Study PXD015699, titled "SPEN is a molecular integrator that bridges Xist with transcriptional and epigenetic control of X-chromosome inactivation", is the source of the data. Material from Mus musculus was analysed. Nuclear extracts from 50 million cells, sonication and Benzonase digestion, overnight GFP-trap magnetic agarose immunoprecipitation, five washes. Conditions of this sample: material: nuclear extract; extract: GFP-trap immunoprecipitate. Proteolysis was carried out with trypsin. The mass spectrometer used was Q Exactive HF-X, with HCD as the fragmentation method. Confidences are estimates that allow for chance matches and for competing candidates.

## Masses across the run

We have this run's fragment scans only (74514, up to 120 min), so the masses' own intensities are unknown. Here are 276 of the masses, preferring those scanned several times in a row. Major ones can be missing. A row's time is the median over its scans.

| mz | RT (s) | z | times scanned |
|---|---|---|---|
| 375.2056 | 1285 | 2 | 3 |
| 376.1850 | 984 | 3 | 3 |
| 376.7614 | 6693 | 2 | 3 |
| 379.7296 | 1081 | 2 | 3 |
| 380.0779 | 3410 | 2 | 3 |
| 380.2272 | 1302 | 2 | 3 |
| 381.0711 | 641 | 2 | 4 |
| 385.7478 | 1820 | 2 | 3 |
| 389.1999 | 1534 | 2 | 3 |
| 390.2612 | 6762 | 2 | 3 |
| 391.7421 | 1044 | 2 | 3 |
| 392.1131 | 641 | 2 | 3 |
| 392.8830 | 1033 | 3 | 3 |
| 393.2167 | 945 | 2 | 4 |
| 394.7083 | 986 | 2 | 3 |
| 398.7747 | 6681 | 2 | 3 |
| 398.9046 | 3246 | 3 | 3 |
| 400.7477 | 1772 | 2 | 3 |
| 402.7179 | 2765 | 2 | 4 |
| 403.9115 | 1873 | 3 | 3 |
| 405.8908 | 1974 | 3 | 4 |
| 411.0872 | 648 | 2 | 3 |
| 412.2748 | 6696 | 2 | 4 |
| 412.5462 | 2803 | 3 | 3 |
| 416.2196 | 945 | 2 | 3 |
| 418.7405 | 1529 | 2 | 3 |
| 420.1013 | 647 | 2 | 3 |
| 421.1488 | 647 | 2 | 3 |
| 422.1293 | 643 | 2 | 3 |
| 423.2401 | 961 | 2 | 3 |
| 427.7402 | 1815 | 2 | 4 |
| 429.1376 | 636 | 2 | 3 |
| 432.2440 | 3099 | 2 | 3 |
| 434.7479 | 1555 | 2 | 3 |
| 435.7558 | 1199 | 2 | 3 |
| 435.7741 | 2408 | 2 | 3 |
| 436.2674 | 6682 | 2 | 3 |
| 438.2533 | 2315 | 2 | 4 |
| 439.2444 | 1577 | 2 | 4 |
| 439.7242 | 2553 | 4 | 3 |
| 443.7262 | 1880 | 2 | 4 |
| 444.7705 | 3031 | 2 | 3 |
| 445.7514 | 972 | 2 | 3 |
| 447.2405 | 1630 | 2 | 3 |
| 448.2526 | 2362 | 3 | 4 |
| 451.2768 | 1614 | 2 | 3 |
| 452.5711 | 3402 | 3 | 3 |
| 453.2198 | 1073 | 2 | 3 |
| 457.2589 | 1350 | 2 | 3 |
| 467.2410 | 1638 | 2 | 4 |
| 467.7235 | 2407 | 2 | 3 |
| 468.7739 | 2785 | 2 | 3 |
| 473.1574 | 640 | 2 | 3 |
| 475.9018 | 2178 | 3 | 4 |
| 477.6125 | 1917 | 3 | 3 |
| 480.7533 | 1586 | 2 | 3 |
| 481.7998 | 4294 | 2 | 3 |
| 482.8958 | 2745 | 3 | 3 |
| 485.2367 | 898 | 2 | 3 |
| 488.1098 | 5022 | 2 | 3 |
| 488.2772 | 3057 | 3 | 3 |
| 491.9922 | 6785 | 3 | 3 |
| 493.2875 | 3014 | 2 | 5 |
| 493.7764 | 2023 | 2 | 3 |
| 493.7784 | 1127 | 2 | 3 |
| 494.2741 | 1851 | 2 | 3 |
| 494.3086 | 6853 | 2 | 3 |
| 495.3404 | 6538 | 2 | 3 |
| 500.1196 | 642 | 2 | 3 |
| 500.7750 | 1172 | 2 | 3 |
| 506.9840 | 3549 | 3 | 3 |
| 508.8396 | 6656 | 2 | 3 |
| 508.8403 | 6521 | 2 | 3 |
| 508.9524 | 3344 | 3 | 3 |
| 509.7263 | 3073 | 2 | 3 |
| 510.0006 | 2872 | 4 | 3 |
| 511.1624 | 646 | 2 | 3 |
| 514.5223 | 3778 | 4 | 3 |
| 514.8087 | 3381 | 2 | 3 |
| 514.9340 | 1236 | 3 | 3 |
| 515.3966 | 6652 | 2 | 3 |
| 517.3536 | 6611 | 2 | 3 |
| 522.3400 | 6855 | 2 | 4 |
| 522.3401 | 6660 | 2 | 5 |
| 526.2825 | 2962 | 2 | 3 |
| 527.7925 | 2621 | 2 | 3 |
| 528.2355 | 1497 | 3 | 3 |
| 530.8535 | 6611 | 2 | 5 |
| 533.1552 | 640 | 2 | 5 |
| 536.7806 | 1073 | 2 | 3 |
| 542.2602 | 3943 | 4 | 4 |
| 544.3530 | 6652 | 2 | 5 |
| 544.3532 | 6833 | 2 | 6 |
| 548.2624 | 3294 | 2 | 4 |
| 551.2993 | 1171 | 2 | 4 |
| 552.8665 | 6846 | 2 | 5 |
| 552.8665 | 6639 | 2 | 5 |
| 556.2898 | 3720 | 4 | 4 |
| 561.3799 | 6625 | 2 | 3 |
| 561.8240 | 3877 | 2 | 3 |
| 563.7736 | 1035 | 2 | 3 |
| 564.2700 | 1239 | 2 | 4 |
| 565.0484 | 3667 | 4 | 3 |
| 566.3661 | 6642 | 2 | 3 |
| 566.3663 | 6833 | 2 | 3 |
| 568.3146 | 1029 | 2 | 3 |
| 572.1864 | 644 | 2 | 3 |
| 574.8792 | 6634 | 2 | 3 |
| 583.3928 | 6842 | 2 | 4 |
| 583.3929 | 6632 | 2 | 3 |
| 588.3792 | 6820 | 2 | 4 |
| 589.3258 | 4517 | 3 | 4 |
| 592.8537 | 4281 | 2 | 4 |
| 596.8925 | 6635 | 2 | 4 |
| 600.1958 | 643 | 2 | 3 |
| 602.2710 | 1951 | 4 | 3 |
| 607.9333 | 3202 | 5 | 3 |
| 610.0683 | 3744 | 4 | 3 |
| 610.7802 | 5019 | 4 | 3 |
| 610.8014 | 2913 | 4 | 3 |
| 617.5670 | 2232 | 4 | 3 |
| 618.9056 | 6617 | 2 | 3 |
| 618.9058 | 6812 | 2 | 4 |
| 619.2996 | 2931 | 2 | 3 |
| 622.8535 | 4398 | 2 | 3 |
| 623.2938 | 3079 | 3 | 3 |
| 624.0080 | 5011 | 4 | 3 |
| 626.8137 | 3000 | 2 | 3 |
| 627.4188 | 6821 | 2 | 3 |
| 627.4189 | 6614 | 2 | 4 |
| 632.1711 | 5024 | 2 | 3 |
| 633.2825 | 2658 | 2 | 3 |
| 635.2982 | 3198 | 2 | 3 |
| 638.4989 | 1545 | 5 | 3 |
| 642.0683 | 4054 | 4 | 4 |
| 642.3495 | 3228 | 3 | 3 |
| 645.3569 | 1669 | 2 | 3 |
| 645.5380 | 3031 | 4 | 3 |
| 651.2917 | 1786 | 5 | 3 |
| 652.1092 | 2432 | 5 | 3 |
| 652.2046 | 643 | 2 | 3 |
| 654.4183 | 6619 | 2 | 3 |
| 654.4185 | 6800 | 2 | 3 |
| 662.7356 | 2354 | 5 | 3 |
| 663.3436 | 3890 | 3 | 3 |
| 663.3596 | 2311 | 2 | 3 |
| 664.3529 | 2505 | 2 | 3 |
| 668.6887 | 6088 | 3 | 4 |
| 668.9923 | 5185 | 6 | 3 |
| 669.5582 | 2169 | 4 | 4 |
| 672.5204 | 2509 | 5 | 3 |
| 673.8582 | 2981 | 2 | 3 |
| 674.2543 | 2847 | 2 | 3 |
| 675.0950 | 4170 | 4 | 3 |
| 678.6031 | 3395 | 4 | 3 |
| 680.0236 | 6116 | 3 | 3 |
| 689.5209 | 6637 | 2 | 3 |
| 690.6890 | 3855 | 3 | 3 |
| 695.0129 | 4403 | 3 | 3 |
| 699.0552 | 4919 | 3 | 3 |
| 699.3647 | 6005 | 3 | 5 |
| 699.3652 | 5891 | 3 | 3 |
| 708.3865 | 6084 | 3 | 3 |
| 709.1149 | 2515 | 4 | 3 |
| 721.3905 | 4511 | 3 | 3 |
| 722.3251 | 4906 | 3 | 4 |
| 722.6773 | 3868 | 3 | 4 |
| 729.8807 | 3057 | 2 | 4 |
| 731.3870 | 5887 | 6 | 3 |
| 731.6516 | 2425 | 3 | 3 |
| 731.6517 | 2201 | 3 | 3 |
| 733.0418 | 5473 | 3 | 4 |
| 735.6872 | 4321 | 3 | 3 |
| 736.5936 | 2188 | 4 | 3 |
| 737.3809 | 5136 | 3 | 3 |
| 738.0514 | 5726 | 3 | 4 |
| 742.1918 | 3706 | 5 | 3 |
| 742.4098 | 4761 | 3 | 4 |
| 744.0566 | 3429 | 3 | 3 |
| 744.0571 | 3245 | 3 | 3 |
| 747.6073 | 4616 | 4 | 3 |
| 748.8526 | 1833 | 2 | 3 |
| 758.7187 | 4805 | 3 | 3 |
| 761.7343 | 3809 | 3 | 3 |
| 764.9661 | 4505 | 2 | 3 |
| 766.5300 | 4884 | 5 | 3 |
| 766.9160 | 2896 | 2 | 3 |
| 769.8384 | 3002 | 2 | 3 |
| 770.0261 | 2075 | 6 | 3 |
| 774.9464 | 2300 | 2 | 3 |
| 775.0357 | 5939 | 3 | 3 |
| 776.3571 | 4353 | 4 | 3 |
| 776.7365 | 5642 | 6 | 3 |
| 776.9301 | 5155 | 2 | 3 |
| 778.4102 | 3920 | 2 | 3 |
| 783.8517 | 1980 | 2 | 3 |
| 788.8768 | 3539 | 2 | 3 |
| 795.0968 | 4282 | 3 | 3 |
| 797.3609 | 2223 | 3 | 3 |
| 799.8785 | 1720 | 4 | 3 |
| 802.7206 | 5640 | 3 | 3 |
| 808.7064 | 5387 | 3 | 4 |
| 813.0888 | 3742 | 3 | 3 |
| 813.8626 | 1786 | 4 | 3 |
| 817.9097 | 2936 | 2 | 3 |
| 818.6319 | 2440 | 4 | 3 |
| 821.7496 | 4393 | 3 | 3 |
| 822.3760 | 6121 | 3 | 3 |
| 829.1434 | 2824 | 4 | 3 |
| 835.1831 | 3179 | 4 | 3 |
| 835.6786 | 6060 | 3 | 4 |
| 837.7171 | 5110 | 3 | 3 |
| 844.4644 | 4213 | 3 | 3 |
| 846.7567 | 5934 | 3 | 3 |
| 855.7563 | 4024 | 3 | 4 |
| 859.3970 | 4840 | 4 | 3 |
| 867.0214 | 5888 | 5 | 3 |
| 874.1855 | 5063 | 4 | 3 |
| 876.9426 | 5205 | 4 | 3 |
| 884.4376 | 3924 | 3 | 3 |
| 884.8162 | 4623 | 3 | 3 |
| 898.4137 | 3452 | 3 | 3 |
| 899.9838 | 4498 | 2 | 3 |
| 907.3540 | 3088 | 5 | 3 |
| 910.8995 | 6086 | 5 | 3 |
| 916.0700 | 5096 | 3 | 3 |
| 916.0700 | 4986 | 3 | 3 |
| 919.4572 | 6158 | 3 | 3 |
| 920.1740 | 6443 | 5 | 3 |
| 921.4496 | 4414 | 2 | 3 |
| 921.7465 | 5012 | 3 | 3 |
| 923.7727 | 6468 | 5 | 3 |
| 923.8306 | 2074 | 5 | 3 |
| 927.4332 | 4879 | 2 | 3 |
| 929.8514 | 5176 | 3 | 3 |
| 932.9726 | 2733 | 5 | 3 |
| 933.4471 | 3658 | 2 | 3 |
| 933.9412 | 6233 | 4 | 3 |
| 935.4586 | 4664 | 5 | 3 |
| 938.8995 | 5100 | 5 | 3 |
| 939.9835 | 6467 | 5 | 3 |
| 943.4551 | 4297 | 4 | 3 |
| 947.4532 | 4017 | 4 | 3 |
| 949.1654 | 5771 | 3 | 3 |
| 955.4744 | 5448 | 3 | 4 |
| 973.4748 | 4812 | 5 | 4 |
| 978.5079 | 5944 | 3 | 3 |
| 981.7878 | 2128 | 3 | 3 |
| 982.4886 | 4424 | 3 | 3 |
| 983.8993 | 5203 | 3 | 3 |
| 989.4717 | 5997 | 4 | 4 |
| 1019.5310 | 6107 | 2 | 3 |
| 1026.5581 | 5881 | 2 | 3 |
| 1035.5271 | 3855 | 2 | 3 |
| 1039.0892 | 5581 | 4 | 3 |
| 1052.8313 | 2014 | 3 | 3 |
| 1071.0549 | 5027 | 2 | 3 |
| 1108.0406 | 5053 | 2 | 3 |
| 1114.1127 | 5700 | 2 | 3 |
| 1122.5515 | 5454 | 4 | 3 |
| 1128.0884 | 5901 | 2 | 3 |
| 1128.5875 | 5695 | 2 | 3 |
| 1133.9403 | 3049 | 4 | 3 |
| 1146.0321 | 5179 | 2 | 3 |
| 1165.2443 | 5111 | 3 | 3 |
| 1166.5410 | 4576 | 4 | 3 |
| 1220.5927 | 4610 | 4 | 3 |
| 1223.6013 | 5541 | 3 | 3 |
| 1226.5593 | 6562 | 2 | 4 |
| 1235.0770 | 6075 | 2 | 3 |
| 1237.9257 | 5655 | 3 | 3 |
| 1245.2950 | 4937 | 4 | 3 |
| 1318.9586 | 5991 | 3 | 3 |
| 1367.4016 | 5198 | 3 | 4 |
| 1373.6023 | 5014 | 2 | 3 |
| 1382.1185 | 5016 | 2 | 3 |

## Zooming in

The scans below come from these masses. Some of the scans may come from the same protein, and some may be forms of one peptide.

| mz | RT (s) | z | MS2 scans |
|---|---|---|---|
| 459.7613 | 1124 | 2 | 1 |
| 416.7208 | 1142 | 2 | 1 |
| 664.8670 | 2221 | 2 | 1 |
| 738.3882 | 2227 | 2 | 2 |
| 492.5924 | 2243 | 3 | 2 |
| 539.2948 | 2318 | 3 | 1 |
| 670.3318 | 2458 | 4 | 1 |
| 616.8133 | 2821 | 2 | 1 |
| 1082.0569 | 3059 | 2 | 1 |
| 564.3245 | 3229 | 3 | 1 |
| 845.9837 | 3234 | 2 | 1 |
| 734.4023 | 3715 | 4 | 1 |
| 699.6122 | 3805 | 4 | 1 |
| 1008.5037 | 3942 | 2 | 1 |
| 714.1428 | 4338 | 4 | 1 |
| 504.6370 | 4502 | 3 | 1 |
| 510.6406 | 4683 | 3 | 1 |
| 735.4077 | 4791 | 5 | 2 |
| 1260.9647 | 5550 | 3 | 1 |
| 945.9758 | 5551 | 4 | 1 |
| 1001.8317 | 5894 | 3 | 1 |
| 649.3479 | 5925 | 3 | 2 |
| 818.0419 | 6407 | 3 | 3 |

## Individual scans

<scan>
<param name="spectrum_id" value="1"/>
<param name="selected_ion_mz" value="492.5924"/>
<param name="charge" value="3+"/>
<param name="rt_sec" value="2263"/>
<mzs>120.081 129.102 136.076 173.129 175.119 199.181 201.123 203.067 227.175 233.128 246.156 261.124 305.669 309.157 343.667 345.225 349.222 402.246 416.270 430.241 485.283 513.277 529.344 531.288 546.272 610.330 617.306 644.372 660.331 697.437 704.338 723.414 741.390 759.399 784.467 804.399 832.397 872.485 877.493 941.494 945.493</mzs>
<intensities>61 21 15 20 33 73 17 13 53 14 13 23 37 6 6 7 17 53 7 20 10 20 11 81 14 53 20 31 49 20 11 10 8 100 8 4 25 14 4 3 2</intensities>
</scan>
Peak annotations:
ion	m/z
y1	175.119
y2	246.156
y3	345.225
y4	402.246
y5	531.288
y6	644.372
b4	546.272
b5	617.306
b5^2	309.157
b6	704.338
b7	832.397
y5-18	513.277
b6-18^2	343.667
a7	804.399
Sequence: M[+15.9949]RLEASQLEGVAR 99%
Protein: Msx2-interacting protein (Spen, Q62504)
Likely interfering peptide: ILVETPSAR, 2+, precursor 493.29. Ions: b2 227.175, y4 430.241, y6 660.331, y7 759.399, y8 872.485

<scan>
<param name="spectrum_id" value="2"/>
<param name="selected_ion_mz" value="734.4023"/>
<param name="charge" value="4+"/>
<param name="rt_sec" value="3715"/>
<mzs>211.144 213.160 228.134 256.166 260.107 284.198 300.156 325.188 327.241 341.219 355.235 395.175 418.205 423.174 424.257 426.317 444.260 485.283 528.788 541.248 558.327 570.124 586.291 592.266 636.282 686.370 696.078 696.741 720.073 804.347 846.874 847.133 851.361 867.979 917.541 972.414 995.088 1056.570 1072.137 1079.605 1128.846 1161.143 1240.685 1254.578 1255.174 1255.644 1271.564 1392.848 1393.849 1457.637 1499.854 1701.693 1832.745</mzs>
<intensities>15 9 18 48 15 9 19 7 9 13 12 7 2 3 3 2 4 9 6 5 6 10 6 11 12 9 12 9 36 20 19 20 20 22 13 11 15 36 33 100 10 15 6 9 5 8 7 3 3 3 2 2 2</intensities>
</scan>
Peak annotations:
ion	m/z
y5	558.327
y15^2	867.979
y19^2	1079.605
y19^3	720.073
y20^2	1161.143
y22^2	1255.174
b3	256.166
b4	355.235
a4	327.241
internal VAG	228.134
internal AGM	260.107
internal ALV	284.198
internal PNL	325.188
internal LVAG	341.219
internal PNLV	424.257
Sequence: AALVAGMYPNLVHVDRENVILTGPKEK 90%
Protein: 3'-5' RNA helicase YTHDC2 (Ythdc2, B2RR83)

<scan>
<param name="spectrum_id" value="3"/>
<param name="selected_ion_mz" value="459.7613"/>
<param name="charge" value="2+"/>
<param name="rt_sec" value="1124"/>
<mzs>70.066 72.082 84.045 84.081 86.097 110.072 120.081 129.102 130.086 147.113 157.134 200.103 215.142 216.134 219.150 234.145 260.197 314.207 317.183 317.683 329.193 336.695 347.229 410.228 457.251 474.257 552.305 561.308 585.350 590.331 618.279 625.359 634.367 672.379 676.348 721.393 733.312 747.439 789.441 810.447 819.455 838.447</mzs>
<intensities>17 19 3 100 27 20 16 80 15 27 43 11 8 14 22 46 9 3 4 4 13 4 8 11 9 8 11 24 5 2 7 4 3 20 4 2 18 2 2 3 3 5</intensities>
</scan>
Peak annotations:
ion	m/z
y3	329.193
y4	457.251
y5	585.350
y6	672.379
y6^2	336.695
y7	819.455
y7^2	410.228
b5	590.331
a2	219.150
imm. P	70.066
imm. V	72.082
imm. Q-17	84.045
imm. K-17	84.081
imm. F	120.081
Sequence: VFSKQPGR 99%
Protein: Signal recognition particle subunit SRP54 (Srp54, P14576)

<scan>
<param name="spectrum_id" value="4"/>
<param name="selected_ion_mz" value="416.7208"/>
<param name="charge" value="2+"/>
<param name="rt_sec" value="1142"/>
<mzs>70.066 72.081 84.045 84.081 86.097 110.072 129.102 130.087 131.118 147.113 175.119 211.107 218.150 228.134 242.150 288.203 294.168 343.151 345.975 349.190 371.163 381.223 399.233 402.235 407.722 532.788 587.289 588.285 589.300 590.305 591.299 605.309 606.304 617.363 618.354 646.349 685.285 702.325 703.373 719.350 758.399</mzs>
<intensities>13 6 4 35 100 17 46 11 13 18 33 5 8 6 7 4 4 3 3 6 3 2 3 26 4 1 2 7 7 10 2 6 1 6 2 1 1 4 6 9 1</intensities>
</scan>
Peak annotations:
ion	m/z
y1	147.113
y2	218.150
y3	349.190
y5	605.309
y6	719.350
b2	228.134
y1-18	129.102
y1-17	130.087
y5-17	588.285
y6-17	702.325
b2-17	211.107
imm. Q-17	84.045
imm. K-17	84.081
imm. L/I	86.097
Sequence: LNQQMAK 99%
Protein: Signal recognition particle subunit SRP54 (Srp54, P14576)

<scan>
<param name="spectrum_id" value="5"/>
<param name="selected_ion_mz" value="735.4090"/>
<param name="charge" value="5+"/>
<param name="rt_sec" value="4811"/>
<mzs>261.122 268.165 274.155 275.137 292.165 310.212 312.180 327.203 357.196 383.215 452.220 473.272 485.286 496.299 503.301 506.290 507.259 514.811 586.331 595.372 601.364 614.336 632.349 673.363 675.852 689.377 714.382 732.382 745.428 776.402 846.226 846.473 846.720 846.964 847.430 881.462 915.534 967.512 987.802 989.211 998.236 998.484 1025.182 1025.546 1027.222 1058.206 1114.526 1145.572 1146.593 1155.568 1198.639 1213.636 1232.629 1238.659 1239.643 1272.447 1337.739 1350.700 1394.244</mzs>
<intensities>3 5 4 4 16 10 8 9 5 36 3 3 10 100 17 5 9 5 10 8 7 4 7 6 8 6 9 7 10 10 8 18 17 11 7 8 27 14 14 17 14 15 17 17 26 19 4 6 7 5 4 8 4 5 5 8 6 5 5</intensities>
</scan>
Peak annotations:
ion	m/z
y2	312.180
y3	383.215
y4	496.299
y5	595.372
y9	967.512
y11	1213.636
y12	1350.700
y12^2	675.852
y16^2	881.462
b2	292.165
b5	601.364
b2-18	274.155
b2-17	275.137
internal PIV	310.212
internal NVL	327.203
internal YPIV	473.272
Sequence: KYPIVWQGLLALKNDTAAVQLHFVSGNNVLAHR 90%
Protein: Msx2-interacting protein (Spen, Q62504)

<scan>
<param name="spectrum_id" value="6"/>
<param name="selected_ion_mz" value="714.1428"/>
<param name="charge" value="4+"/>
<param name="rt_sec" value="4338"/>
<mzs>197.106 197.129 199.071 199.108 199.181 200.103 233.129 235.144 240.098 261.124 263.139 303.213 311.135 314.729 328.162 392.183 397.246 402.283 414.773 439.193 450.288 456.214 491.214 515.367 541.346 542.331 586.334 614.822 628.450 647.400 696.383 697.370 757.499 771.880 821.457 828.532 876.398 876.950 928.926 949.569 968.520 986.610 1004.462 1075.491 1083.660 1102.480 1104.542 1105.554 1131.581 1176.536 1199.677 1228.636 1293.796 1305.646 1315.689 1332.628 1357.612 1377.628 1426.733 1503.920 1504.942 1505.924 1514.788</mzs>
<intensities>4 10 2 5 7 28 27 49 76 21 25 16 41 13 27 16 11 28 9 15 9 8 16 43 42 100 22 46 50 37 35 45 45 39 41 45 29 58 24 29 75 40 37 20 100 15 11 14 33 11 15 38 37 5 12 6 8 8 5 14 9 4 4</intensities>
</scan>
Peak annotations:
ion	m/z
y2	303.213
y3	402.283
y4	515.367
y5	628.450
y5^2	314.729
y6	757.499
y7	828.532
y7^2	414.773
y8^2	450.288
y9	986.610
y10	1083.660
y10^2	542.331
y12	1293.796
y12^2	647.400
y14	1503.920
y18^2	949.569
y22^2	1199.677
b3	328.162
b4	456.214
b2-17	240.098
b3-17	311.135
b4-17	439.193
b12-18	1332.628
b14-18^2	771.880
b16-18^2	876.950
b21-18^2	1104.542
internal QA	200.103
Sequence: QQAQEEELGISHPIPLPSAAELLVKR 99%
Protein: Doublesex- and mab-3-related transcription factor 1 (Dmrt1, Q9QZ59)

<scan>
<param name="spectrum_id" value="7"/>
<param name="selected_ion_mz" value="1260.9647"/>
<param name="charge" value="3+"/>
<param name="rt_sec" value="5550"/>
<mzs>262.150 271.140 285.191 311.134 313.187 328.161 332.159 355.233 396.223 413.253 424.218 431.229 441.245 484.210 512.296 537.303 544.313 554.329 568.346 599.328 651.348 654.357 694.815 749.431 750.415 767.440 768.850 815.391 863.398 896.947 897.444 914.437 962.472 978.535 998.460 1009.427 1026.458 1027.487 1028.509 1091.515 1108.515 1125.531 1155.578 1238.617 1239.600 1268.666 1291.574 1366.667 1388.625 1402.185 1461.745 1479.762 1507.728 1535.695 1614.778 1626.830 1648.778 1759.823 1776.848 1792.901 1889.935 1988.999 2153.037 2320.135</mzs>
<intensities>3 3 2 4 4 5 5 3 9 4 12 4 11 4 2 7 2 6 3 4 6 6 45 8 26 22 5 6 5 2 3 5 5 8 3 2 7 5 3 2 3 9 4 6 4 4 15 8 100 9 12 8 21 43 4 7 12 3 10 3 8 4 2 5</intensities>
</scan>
Peak annotations:
ion	m/z
y2	262.150
y4	512.296
y5	599.328
y7	815.391
y8	962.472
y9	1091.515
y11	1291.574
y12	1388.625
y12^2	694.815
y13	1535.695
y14	1648.778
y15	1776.848
y16	1889.935
y17	1988.999
y20	2320.135
y25^2	1402.185
y27^2	1507.728
b3	271.140
b4	328.161
b5	441.245
b6	554.329
b8	767.440
b10	978.535
b15	1461.745
b18	1792.901
y15-17	1759.823
b4-17	311.134
b5-17	424.218
b6-17	537.303
b7-17	651.348
b8-18	749.431
b8-17	750.415
a5	413.253
internal AAGI	313.187
internal PAY	332.159
internal LQI	355.233
internal PAYV	431.229
internal PAYVL	544.313
Sequence: QAAGIINVPNPGSNQPAYVLQIFPPCEFSESHLSR 99%
Protein: Msx2-interacting protein (Spen, Q62504)

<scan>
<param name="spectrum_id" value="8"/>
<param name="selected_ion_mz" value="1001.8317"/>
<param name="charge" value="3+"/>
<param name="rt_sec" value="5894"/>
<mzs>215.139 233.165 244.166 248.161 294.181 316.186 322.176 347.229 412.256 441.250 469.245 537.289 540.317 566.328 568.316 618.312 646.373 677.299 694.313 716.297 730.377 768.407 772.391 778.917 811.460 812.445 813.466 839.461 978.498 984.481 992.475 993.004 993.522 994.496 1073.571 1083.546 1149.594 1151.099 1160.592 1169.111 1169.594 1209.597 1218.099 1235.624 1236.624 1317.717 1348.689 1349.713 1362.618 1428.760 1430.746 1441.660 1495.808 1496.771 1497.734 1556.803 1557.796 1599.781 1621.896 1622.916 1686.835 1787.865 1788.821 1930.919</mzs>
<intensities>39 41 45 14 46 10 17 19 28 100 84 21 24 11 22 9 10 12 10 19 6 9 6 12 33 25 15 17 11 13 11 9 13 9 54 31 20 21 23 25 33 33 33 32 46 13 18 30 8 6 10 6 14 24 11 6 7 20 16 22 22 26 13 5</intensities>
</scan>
Peak annotations: none made
Sequence: no confident match

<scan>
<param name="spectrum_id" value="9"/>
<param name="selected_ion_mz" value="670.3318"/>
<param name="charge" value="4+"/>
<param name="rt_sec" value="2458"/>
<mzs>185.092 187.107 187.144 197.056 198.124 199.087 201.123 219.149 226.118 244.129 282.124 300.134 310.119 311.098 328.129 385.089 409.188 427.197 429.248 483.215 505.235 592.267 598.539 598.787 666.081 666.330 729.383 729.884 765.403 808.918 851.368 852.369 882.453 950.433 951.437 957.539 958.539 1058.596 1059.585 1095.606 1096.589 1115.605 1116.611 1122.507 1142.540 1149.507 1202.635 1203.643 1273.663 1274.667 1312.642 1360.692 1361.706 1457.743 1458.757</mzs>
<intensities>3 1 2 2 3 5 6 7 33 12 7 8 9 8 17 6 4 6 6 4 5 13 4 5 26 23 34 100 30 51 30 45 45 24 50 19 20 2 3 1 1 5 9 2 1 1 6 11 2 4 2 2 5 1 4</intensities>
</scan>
Peak annotations: none made
Sequence: no reliable match

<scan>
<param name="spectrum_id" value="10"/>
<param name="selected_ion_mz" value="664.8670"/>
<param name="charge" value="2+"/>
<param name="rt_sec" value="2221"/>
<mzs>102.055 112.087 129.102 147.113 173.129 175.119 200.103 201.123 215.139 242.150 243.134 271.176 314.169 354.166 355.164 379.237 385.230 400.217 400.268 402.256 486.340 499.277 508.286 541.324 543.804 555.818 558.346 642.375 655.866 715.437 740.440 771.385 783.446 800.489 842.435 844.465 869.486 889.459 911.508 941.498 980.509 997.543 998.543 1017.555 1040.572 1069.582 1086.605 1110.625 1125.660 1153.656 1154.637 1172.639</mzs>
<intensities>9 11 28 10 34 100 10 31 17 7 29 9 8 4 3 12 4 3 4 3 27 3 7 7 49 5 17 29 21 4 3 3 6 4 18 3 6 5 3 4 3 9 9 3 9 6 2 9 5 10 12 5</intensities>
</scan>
Peak annotations:
ion	m/z
y1	175.119
y3	402.256
y5	558.346
y9^2	508.286
y10	1086.605
y10^2	543.804
b2	243.134
b3	314.169
b7	771.385
y3-17	385.230
y5-17	541.324
y7-17	783.446
y8-17	911.508
y9-18	997.543
y9-17	998.543
y9-18^2	499.277
y10-17	1069.582
b10-18	980.509
a2	215.139
parent-18^2	655.866
internal QL	242.150
internal ASQL	400.217
imm. E	102.055
imm. R-17	112.087
Sequence: LEASQLEGVARR 99%
Protein: Msx2-interacting protein (Spen, Q62504)
Likely interfering peptide: TVIQERDVVIR, 2+, precursor 664.39. Ions: b2 201.123, y4 486.340, b7 842.435, b9 1040.572, b10 1153.656

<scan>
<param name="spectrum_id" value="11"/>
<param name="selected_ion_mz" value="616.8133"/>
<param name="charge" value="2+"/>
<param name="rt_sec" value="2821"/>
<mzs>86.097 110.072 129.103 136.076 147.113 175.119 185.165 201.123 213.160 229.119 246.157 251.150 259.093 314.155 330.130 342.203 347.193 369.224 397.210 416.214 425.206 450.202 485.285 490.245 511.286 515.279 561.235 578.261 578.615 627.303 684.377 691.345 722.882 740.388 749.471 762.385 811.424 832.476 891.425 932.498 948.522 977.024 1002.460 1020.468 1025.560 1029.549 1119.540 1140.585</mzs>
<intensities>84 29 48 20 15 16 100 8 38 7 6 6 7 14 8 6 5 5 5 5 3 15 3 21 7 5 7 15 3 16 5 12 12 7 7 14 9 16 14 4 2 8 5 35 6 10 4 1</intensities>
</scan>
Peak annotations:
ion	m/z
y1	147.113
y3	347.193
y4	450.202
y5	578.261
y6	691.345
y7	762.385
y8	891.425
y9	1020.468
y10	1119.540
b2	213.160
b3	342.203
y1-18	129.103
y5-17	561.235
y9-18	1002.460
a2	185.165
internal VE-28	201.123
internal VE	229.119
internal EE	259.093
internal EEA	330.130
imm. L/I	86.097
Sequence: LVEEAIQCAEK 99%
Protein: Enoyl-CoA hydratase, mitochondrial (Echs1, Q8BH95)

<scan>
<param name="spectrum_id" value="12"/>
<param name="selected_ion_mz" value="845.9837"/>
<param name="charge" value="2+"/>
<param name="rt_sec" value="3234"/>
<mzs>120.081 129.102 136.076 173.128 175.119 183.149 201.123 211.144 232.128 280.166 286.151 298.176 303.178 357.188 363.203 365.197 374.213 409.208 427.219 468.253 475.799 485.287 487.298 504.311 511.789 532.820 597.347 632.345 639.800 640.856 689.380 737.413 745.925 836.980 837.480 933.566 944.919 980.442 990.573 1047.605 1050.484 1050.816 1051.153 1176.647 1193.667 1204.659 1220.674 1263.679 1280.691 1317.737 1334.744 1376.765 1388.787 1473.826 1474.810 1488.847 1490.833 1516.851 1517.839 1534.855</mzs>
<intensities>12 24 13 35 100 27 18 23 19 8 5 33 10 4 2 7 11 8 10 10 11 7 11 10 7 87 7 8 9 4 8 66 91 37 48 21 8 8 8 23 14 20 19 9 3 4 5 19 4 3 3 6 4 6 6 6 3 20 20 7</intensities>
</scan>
Peak annotations:
ion	m/z
y1	175.119
y2	303.178
y3	374.213
y4	487.298
y8^2	475.799
y9^2	504.311
y10^2	532.820
y11	1193.667
y11^2	597.347
y12	1280.691
y12^2	640.856
y14	1490.833
y14^2	745.925
b2	201.123
b3	298.176
b12	1204.659
b13	1317.737
b14	1388.787
b15	1516.851
y2-17	286.151
y3-17	357.188
y8-17	933.566
y9-17	990.573
y10-17	1047.605
y11-17	1176.647
y12-17	1263.679
y12-17^2	632.345
y13-17	1376.765
y14-17	1473.826
y14-17^2	737.413
b3-18	280.166
a2	173.128
a15	1488.847
parent-18^2	836.980
parent-17^2	837.480
internal LP-28	183.149
internal LP	211.144
internal PLSE	427.219
Sequence: SLPLSEGGPPLRIAQR 99%
Protein: Msx2-interacting protein (Spen, Q62504)

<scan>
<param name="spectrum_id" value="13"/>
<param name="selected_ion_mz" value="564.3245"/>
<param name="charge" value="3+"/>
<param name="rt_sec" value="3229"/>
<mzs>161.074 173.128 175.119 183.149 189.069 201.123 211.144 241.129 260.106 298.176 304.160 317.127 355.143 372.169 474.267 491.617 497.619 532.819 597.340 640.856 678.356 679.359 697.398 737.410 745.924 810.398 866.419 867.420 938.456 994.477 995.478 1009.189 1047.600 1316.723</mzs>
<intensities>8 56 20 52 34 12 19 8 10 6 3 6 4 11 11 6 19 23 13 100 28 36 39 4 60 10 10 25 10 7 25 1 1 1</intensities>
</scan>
Same neutral mass as scan 12, in a different charge state and at about the same time. Recurring here: scan 12's b2, b3, y1, y10^2, y11^2, y12^2 and y14^2.
Peak annotations:
ion	m/z
y1	175.119
y10^2	532.819
y11^2	597.340
y12^2	640.856
y13^2	697.398
y14^2	745.924
y14^3	497.619
b2	201.123
b3	298.176
y10-17	1047.600
y14-17^2	737.410
a2	173.128
internal LP-28	183.149
internal LP	211.144
Sequence: SLPLSEGGPPLRIAQR 90%
Protein: Msx2-interacting protein (Spen, Q62504)
Likely interfering peptide: MGAGMGFGLER, 2+, precursor 563.26. Ions: b2 189.069, b3 260.106, y2 304.160, b4 317.127, y4 474.267, y6 678.356, y8 866.419, y10 994.477

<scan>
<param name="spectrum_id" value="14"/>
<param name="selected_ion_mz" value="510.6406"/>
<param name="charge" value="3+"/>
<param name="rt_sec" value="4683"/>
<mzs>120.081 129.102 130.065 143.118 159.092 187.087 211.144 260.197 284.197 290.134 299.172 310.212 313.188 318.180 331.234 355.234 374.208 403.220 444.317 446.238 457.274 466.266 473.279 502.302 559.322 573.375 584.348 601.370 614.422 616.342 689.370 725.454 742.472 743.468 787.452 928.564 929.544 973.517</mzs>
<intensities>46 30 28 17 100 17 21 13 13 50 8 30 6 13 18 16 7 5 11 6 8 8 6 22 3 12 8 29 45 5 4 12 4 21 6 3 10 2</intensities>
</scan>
Peak annotations:
ion	m/z
y2	260.197
y3	331.234
y4	444.317
y6	614.422
y7	743.468
y8	929.544
b4	502.302
b5	601.370
b6	787.452
b8	973.517
y1-18	129.102
b5-17	584.348
a5	573.375
internal PI	211.144
internal GLL	284.197
internal PIV	310.212
internal GLLA	355.234
internal YPI	374.208
internal YPIV	473.279
imm. W	159.092
Sequence: KYPIVWQ[+0.9840]GLLALK 99%
Protein: Msx2-interacting protein (Spen, Q62504)

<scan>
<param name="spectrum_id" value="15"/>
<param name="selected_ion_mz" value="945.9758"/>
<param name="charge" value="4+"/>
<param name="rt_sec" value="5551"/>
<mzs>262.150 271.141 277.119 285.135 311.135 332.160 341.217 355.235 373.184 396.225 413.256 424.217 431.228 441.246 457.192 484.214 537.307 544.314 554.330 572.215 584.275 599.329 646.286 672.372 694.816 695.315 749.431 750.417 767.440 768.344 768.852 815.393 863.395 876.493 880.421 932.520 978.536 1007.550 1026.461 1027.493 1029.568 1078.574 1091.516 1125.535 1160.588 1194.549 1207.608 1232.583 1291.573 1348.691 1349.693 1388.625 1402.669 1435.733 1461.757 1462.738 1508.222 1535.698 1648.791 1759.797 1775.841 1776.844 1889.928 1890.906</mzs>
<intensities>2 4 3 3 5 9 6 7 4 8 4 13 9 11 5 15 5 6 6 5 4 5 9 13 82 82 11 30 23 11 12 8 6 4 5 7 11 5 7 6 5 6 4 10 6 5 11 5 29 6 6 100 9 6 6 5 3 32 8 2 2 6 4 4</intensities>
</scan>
The same neutral mass as scan 7, in a different charge state and at about the same time. The peaks in common include scan 7's y9, y11, y12, y12^2, y13, y14, y15 and y16.
Peak annotations:
ion	m/z
y2	262.150
y5	599.329
y7	815.393
y9	1091.516
y11	1291.573
y11^2	646.286
y12	1388.625
y12^2	694.816
y13	1535.698
y13^2	768.344
y14	1648.791
y15	1776.844
y16	1889.928
y20^2	1160.588
b3	271.141
b5	441.246
b6	554.330
b8	767.440
b10	978.536
b15	1461.757
y15-17	1759.797
y15-17^2	880.421
b4-17	311.135
b5-17	424.217
b6-17	537.307
b8-18	749.431
b8-17	750.417
b18-17	1775.841
internal EF	277.119
internal PAY	332.160
internal IIN	341.217
internal LQI	355.235
internal PAYV	431.228
internal PGSNQ	484.214
internal PAYVL	544.314
internal PAYVLQ	672.372
y12^2+i	695.315
y13^2+i	768.852
Sequence: QAAGIINVPNPGSNQPAYVLQIFPPCEFSESHLSR 90%
Protein: Msx2-interacting protein (Spen, Q62504)

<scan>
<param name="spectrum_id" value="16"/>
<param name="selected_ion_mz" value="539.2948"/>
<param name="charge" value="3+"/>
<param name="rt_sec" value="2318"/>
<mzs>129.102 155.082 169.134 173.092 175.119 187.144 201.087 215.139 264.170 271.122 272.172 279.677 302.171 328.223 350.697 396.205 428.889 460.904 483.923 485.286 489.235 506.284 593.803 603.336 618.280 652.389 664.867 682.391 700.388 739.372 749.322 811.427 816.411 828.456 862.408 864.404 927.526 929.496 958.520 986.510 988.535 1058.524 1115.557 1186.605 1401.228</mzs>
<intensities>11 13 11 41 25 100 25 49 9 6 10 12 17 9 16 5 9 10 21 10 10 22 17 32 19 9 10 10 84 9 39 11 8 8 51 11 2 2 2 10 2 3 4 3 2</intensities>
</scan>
Peak annotations:
ion	m/z
y1	175.119
y5^2	279.677
y12^2	664.867
b7	816.411
b8	929.496
b9	1058.524
b10	1115.557
b2-17	271.122
Sequence: MRLEASQLEGVARR 90%
Protein: Msx2-interacting protein (Spen, Q62504)

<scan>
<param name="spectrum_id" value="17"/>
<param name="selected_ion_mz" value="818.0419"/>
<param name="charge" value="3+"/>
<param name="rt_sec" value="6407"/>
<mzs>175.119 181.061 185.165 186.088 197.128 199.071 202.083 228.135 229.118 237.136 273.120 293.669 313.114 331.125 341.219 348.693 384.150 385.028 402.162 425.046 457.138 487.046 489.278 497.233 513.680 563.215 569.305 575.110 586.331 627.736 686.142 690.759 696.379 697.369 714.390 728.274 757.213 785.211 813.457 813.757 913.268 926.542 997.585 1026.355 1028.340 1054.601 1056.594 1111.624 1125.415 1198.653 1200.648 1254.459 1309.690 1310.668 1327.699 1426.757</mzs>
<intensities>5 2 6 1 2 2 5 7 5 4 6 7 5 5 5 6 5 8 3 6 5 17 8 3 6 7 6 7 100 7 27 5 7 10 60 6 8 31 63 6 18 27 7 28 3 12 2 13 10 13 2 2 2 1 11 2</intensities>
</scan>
Peak annotations: none made
Sequence: none found

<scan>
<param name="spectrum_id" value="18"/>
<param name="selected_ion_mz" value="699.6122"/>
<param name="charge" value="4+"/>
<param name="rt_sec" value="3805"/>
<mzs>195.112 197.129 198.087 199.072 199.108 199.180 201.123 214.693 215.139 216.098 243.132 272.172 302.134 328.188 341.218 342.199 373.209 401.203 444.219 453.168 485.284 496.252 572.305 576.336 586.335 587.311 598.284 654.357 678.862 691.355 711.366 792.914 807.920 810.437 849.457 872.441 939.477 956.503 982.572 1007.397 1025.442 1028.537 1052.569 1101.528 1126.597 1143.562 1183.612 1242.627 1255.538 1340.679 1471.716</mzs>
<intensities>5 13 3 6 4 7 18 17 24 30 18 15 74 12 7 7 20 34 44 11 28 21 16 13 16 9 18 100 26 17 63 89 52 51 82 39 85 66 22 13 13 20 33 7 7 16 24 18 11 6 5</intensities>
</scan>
Peak annotations:
ion	m/z
y5	576.336
y6	691.355
y9	1028.537
y10	1143.562
y11	1242.627
y15^2	807.920
y16^2	872.441
b5	598.284
b6	711.366
b7	810.437
b8	939.477
b9	1052.569
internal EAT	302.134
internal IVD	328.188
internal ATSI	373.209
internal LDTA	401.203
Sequence: KPNEELVELEATSIVDHSLDTAKEK 90%
Protein: Protoheme IX farnesyltransferase, mitochondrial (Cox10, Q8CFY5)

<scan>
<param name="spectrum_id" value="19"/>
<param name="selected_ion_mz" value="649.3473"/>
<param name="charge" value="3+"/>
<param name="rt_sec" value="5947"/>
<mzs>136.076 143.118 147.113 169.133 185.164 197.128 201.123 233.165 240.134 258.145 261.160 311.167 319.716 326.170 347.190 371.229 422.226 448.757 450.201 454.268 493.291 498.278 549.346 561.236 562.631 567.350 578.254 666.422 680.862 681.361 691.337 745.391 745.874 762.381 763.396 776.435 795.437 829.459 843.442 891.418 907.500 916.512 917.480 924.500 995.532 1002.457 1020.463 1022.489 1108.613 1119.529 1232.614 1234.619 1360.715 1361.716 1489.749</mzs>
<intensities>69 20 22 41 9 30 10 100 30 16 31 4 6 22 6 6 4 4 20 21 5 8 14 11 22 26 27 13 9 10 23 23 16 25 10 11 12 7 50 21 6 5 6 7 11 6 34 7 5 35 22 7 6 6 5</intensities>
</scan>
Against scan 11, this peptide measures about 713.41 Da heavier. Shared peaks include scan 11's y3, y4, y5, y6, y7, y8, y9 and y10.
Peak annotations:
ion	m/z
y1	147.113
y3	347.190
y4	450.201
y5	578.254
y6	691.337
y7	762.381
y8	891.418
y9	1020.463
y10	1119.529
y11	1232.614
y12	1360.715
y12^2	680.862
y13	1489.749
y13^2	745.391
y15^2	843.442
y15^3	562.631
b2	261.160
y2-18	258.145
y5-17	561.236
y9-18	1002.457
a2	233.165
internal PV-28	169.133
internal PV	197.128
internal PVE	326.170
internal EKL	371.229
internal PVEK	454.268
internal PVEKL	567.350
y12^2+i	681.361
y12+i	1361.716
Sequence: IFPVEKLVEEAIQCAEK 99%
Protein: Enoyl-CoA hydratase, mitochondrial (Echs1, Q8BH95)

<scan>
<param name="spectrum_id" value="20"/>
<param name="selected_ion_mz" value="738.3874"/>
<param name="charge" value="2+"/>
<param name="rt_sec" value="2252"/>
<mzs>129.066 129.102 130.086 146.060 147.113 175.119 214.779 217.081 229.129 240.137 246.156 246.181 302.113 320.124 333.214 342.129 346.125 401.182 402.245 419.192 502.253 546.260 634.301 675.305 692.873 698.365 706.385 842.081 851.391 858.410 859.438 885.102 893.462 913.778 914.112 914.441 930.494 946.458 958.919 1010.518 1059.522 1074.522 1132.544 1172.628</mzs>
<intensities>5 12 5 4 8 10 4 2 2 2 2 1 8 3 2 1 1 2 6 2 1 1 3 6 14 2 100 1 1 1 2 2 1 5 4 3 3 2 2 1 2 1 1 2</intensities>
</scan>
Same neutral mass as scan 1, at another charge and at about the same time. Shared peaks include scan 1's b4, y1, y2 and y4.
Peak annotations:
ion	m/z
y1	175.119
y2	246.156
y4	402.245
y9	930.494
y10	1059.522
y11	1172.628
b4	546.260
b9	1074.522
y2-17	229.129
b9-64	1010.518
parent-64^2	706.385
Sequence: M[+15.9949]RLEASQLEGVAR 90%
Protein: Msx2-interacting protein (Spen, Q62504)

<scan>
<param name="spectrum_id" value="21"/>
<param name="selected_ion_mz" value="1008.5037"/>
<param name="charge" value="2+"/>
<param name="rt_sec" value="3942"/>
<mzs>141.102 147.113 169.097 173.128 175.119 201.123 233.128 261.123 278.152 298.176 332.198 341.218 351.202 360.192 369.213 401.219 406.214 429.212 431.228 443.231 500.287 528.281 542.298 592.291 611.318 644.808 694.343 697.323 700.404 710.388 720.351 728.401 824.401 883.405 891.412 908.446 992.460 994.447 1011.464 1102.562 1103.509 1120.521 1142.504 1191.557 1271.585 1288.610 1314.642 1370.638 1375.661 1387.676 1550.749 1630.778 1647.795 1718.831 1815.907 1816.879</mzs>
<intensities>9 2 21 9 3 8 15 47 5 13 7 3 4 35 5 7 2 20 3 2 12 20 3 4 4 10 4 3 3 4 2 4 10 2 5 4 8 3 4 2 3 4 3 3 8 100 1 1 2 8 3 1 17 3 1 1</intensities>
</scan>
Peak annotations:
ion	m/z
y1	147.113
y2	278.152
y3	406.214
y4	592.291
y5	720.351
y7	891.412
y8	992.460
y9	1120.521
y10	1191.557
y11	1288.610
y11^2	644.808
y12	1387.676
y12^2	694.343
y13	1550.749
y14	1647.795
y14^2	824.401
y15	1718.831
y16^2	908.446
b2	201.123
b3	298.176
b4	369.213
b7	728.401
y2-17	261.123
y11-17	1271.585
y14-17	1630.778
b4-18	351.202
b6-18	611.318
b7-18	710.388
a2	173.128
a4	341.218
a7	700.404
internal PA-28	141.102
internal PA	169.097
internal PYV	360.192
internal PAPY	429.212
internal APYV	431.228
internal PAPYV	528.281
Sequence: SLPAPYVPAQTGNQWQMK 99%
Protein: Doublesex- and mab-3-related transcription factor 1 (Dmrt1, Q9QZ59)

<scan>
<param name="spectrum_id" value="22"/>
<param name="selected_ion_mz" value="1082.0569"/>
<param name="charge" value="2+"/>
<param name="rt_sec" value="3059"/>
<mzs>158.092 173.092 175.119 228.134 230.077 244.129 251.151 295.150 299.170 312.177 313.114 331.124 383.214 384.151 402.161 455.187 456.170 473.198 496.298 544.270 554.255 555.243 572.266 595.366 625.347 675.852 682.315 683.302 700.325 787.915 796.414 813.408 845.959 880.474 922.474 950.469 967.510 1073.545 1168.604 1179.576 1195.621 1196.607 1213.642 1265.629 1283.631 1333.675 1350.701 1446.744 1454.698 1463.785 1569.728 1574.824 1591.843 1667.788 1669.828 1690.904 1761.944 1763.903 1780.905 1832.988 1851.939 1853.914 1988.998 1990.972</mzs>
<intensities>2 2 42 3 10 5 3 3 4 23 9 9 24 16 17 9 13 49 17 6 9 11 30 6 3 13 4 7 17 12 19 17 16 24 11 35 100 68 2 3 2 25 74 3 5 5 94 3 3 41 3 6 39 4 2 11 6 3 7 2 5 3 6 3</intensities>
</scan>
Compared with scan 5, the neutral mass is about 1509.91 Da lighter. The peaks in common include scan 5's y2, y3, y4, y5, y9, y11, y12 and y12^2.
Peak annotations:
ion	m/z
y1	175.119
y2	312.177
y3	383.214
y4	496.298
y5	595.366
y8	880.474
y9	967.510
y11	1213.642
y12	1350.701
y12^2	675.852
y13	1463.785
y14	1591.843
y15	1690.904
y15^2	845.959
y16	1761.944
y17	1832.988
b2	230.077
b3	331.124
b4	402.161
b5	473.198
b6	572.266
b7	700.325
b8	813.408
b9	950.469
b11	1196.607
b12	1283.631
b14	1454.698
b17	1780.905
b18	1851.939
b19	1988.998
y1-17	158.092
y2-17	295.150
y11-18	1195.621
y12-17	1333.675
y14-17	1574.824
y14-17^2	787.915
b3-18	313.114
b4-18	384.151
b5-18	455.187
b5-17	456.170
b6-18	554.255
b6-17	555.243
b7-18	682.315
b7-17	683.302
b11-17	1179.576
b12-18	1265.629
a6	544.270
a9	922.474
a11	1168.604
parent-17^2	1073.545
internal TA	173.092
internal VQ	228.134
internal TAA	244.129
internal LH	251.151
internal AVQ	299.170
Sequence: NDTAAVQLHFVSGNNVLAHR 99%
Protein: Msx2-interacting protein (Spen, Q62504)

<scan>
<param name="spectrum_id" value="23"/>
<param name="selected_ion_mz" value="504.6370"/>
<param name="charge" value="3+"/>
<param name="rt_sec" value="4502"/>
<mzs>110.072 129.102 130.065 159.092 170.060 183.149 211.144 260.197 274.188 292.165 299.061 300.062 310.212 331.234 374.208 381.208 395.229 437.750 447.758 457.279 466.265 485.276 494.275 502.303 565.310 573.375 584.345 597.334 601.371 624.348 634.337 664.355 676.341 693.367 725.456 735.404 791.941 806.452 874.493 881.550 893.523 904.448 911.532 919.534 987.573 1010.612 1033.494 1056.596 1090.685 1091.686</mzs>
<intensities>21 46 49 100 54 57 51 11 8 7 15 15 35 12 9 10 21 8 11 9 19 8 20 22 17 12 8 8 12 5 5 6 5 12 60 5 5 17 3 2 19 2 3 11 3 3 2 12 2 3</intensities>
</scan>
Compared with scan 14, this peptide measures about 18.01 Da lighter. Shared peaks include scan 14's b4, b5, y2 and y3. Moved by the same mass: scan 14's y7 to 725.456, y8 to 911.532.
Peak annotations:
ion	m/z
y2	260.197
y3	331.234
y7	725.456
y8	911.532
y9	1010.612
b2	292.165
b4	502.303
b5	601.371
y1-18	129.102
y8-17^2	447.758
b4-17	485.276
b5-17	584.345
a5	573.375
internal PIV	310.212
internal YPI	374.208
internal Q[-17.0265]GLL	395.229
imm. W	159.092
Sequence: KYPIVWQ[-17.0265]GLLALK 70%
Protein: Msx2-interacting protein (Spen, Q62504), if the peptide is right

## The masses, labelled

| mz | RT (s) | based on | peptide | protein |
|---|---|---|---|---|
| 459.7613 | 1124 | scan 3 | VFSKQPGR | Srp54 |
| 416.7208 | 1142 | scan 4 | LNQQMAK | Srp54 |
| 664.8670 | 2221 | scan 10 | LEASQLEGVARR | Spen |
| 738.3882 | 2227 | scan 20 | M[+15.9949]RLEASQLEGVAR | Spen |
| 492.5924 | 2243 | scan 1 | M[+15.9949]RLEASQLEGVAR | Spen |
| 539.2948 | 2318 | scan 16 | MRLEASQLEGVARR | Spen |
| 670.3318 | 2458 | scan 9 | no label | - |
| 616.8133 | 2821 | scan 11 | LVEEAIQCAEK | Echs1 |
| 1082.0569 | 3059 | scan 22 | NDTAAVQLHFVSGNNVLAHR | Spen |
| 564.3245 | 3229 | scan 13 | SLPLSEGGPPLRIAQR | Spen |
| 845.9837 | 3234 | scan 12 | SLPLSEGGPPLRIAQR | Spen |
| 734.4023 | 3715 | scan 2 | AALVAGMYPNLVHVDRENVILTGPKEK | Ythdc2 |
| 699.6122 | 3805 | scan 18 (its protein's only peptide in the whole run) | KPNEELVELEATSIVDHSLDTAKEK | Cox10 (rests on one peptide) |
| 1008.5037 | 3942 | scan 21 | SLPAPYVPAQTGNQWQMK | Dmrt1 |
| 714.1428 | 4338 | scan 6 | QQAQEEELGISHPIPLPSAAELLVKR | Dmrt1 |
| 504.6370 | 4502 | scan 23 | KYPIVWQ[-17.0265]GLLALK (uncertain) | Spen, if the peptide is right |
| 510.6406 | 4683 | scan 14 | KYPIVWQ[+0.9840]GLLALK | Spen |
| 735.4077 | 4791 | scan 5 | KYPIVWQGLLALKNDTAAVQLHFVSGNNVLAHR | Spen |
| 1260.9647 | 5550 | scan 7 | QAAGIINVPNPGSNQPAYVLQIFPPCEFSESHLSR | Spen |
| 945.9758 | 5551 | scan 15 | QAAGIINVPNPGSNQPAYVLQIFPPCEFSESHLSR | Spen |
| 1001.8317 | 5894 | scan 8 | no label | - |
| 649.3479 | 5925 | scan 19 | IFPVEKLVEEAIQCAEK | Echs1 |
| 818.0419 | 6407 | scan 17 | no label | - |

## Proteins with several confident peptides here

- Scans 1, 5, 7, 10, 12, 13, 14, 15, 16, 20 and 22: 8 peptides of Msx2-interacting protein (Spen, Q62504). These scans cover residues 3484-3546 and 3587-3621 of its 3644 residues. Scan 23 may belong here too.
- Scans 3 and 4: 2 peptides of Signal recognition particle subunit SRP54 (Srp54, P14576). These scans cover residues 395-402 and 458-464 of its 504 residues.
- Scans 6 and 21: 2 peptides of Doublesex- and mab-3-related transcription factor 1 (Dmrt1, Q9QZ59). These scans cover residues 122-147 and 257-274 of its 374 residues.
- Scans 11 and 19: 2 peptides of Enoyl-CoA hydratase, mitochondrial (Echs1, Q8BH95). These scans cover residues 212-228 of its 290 residues.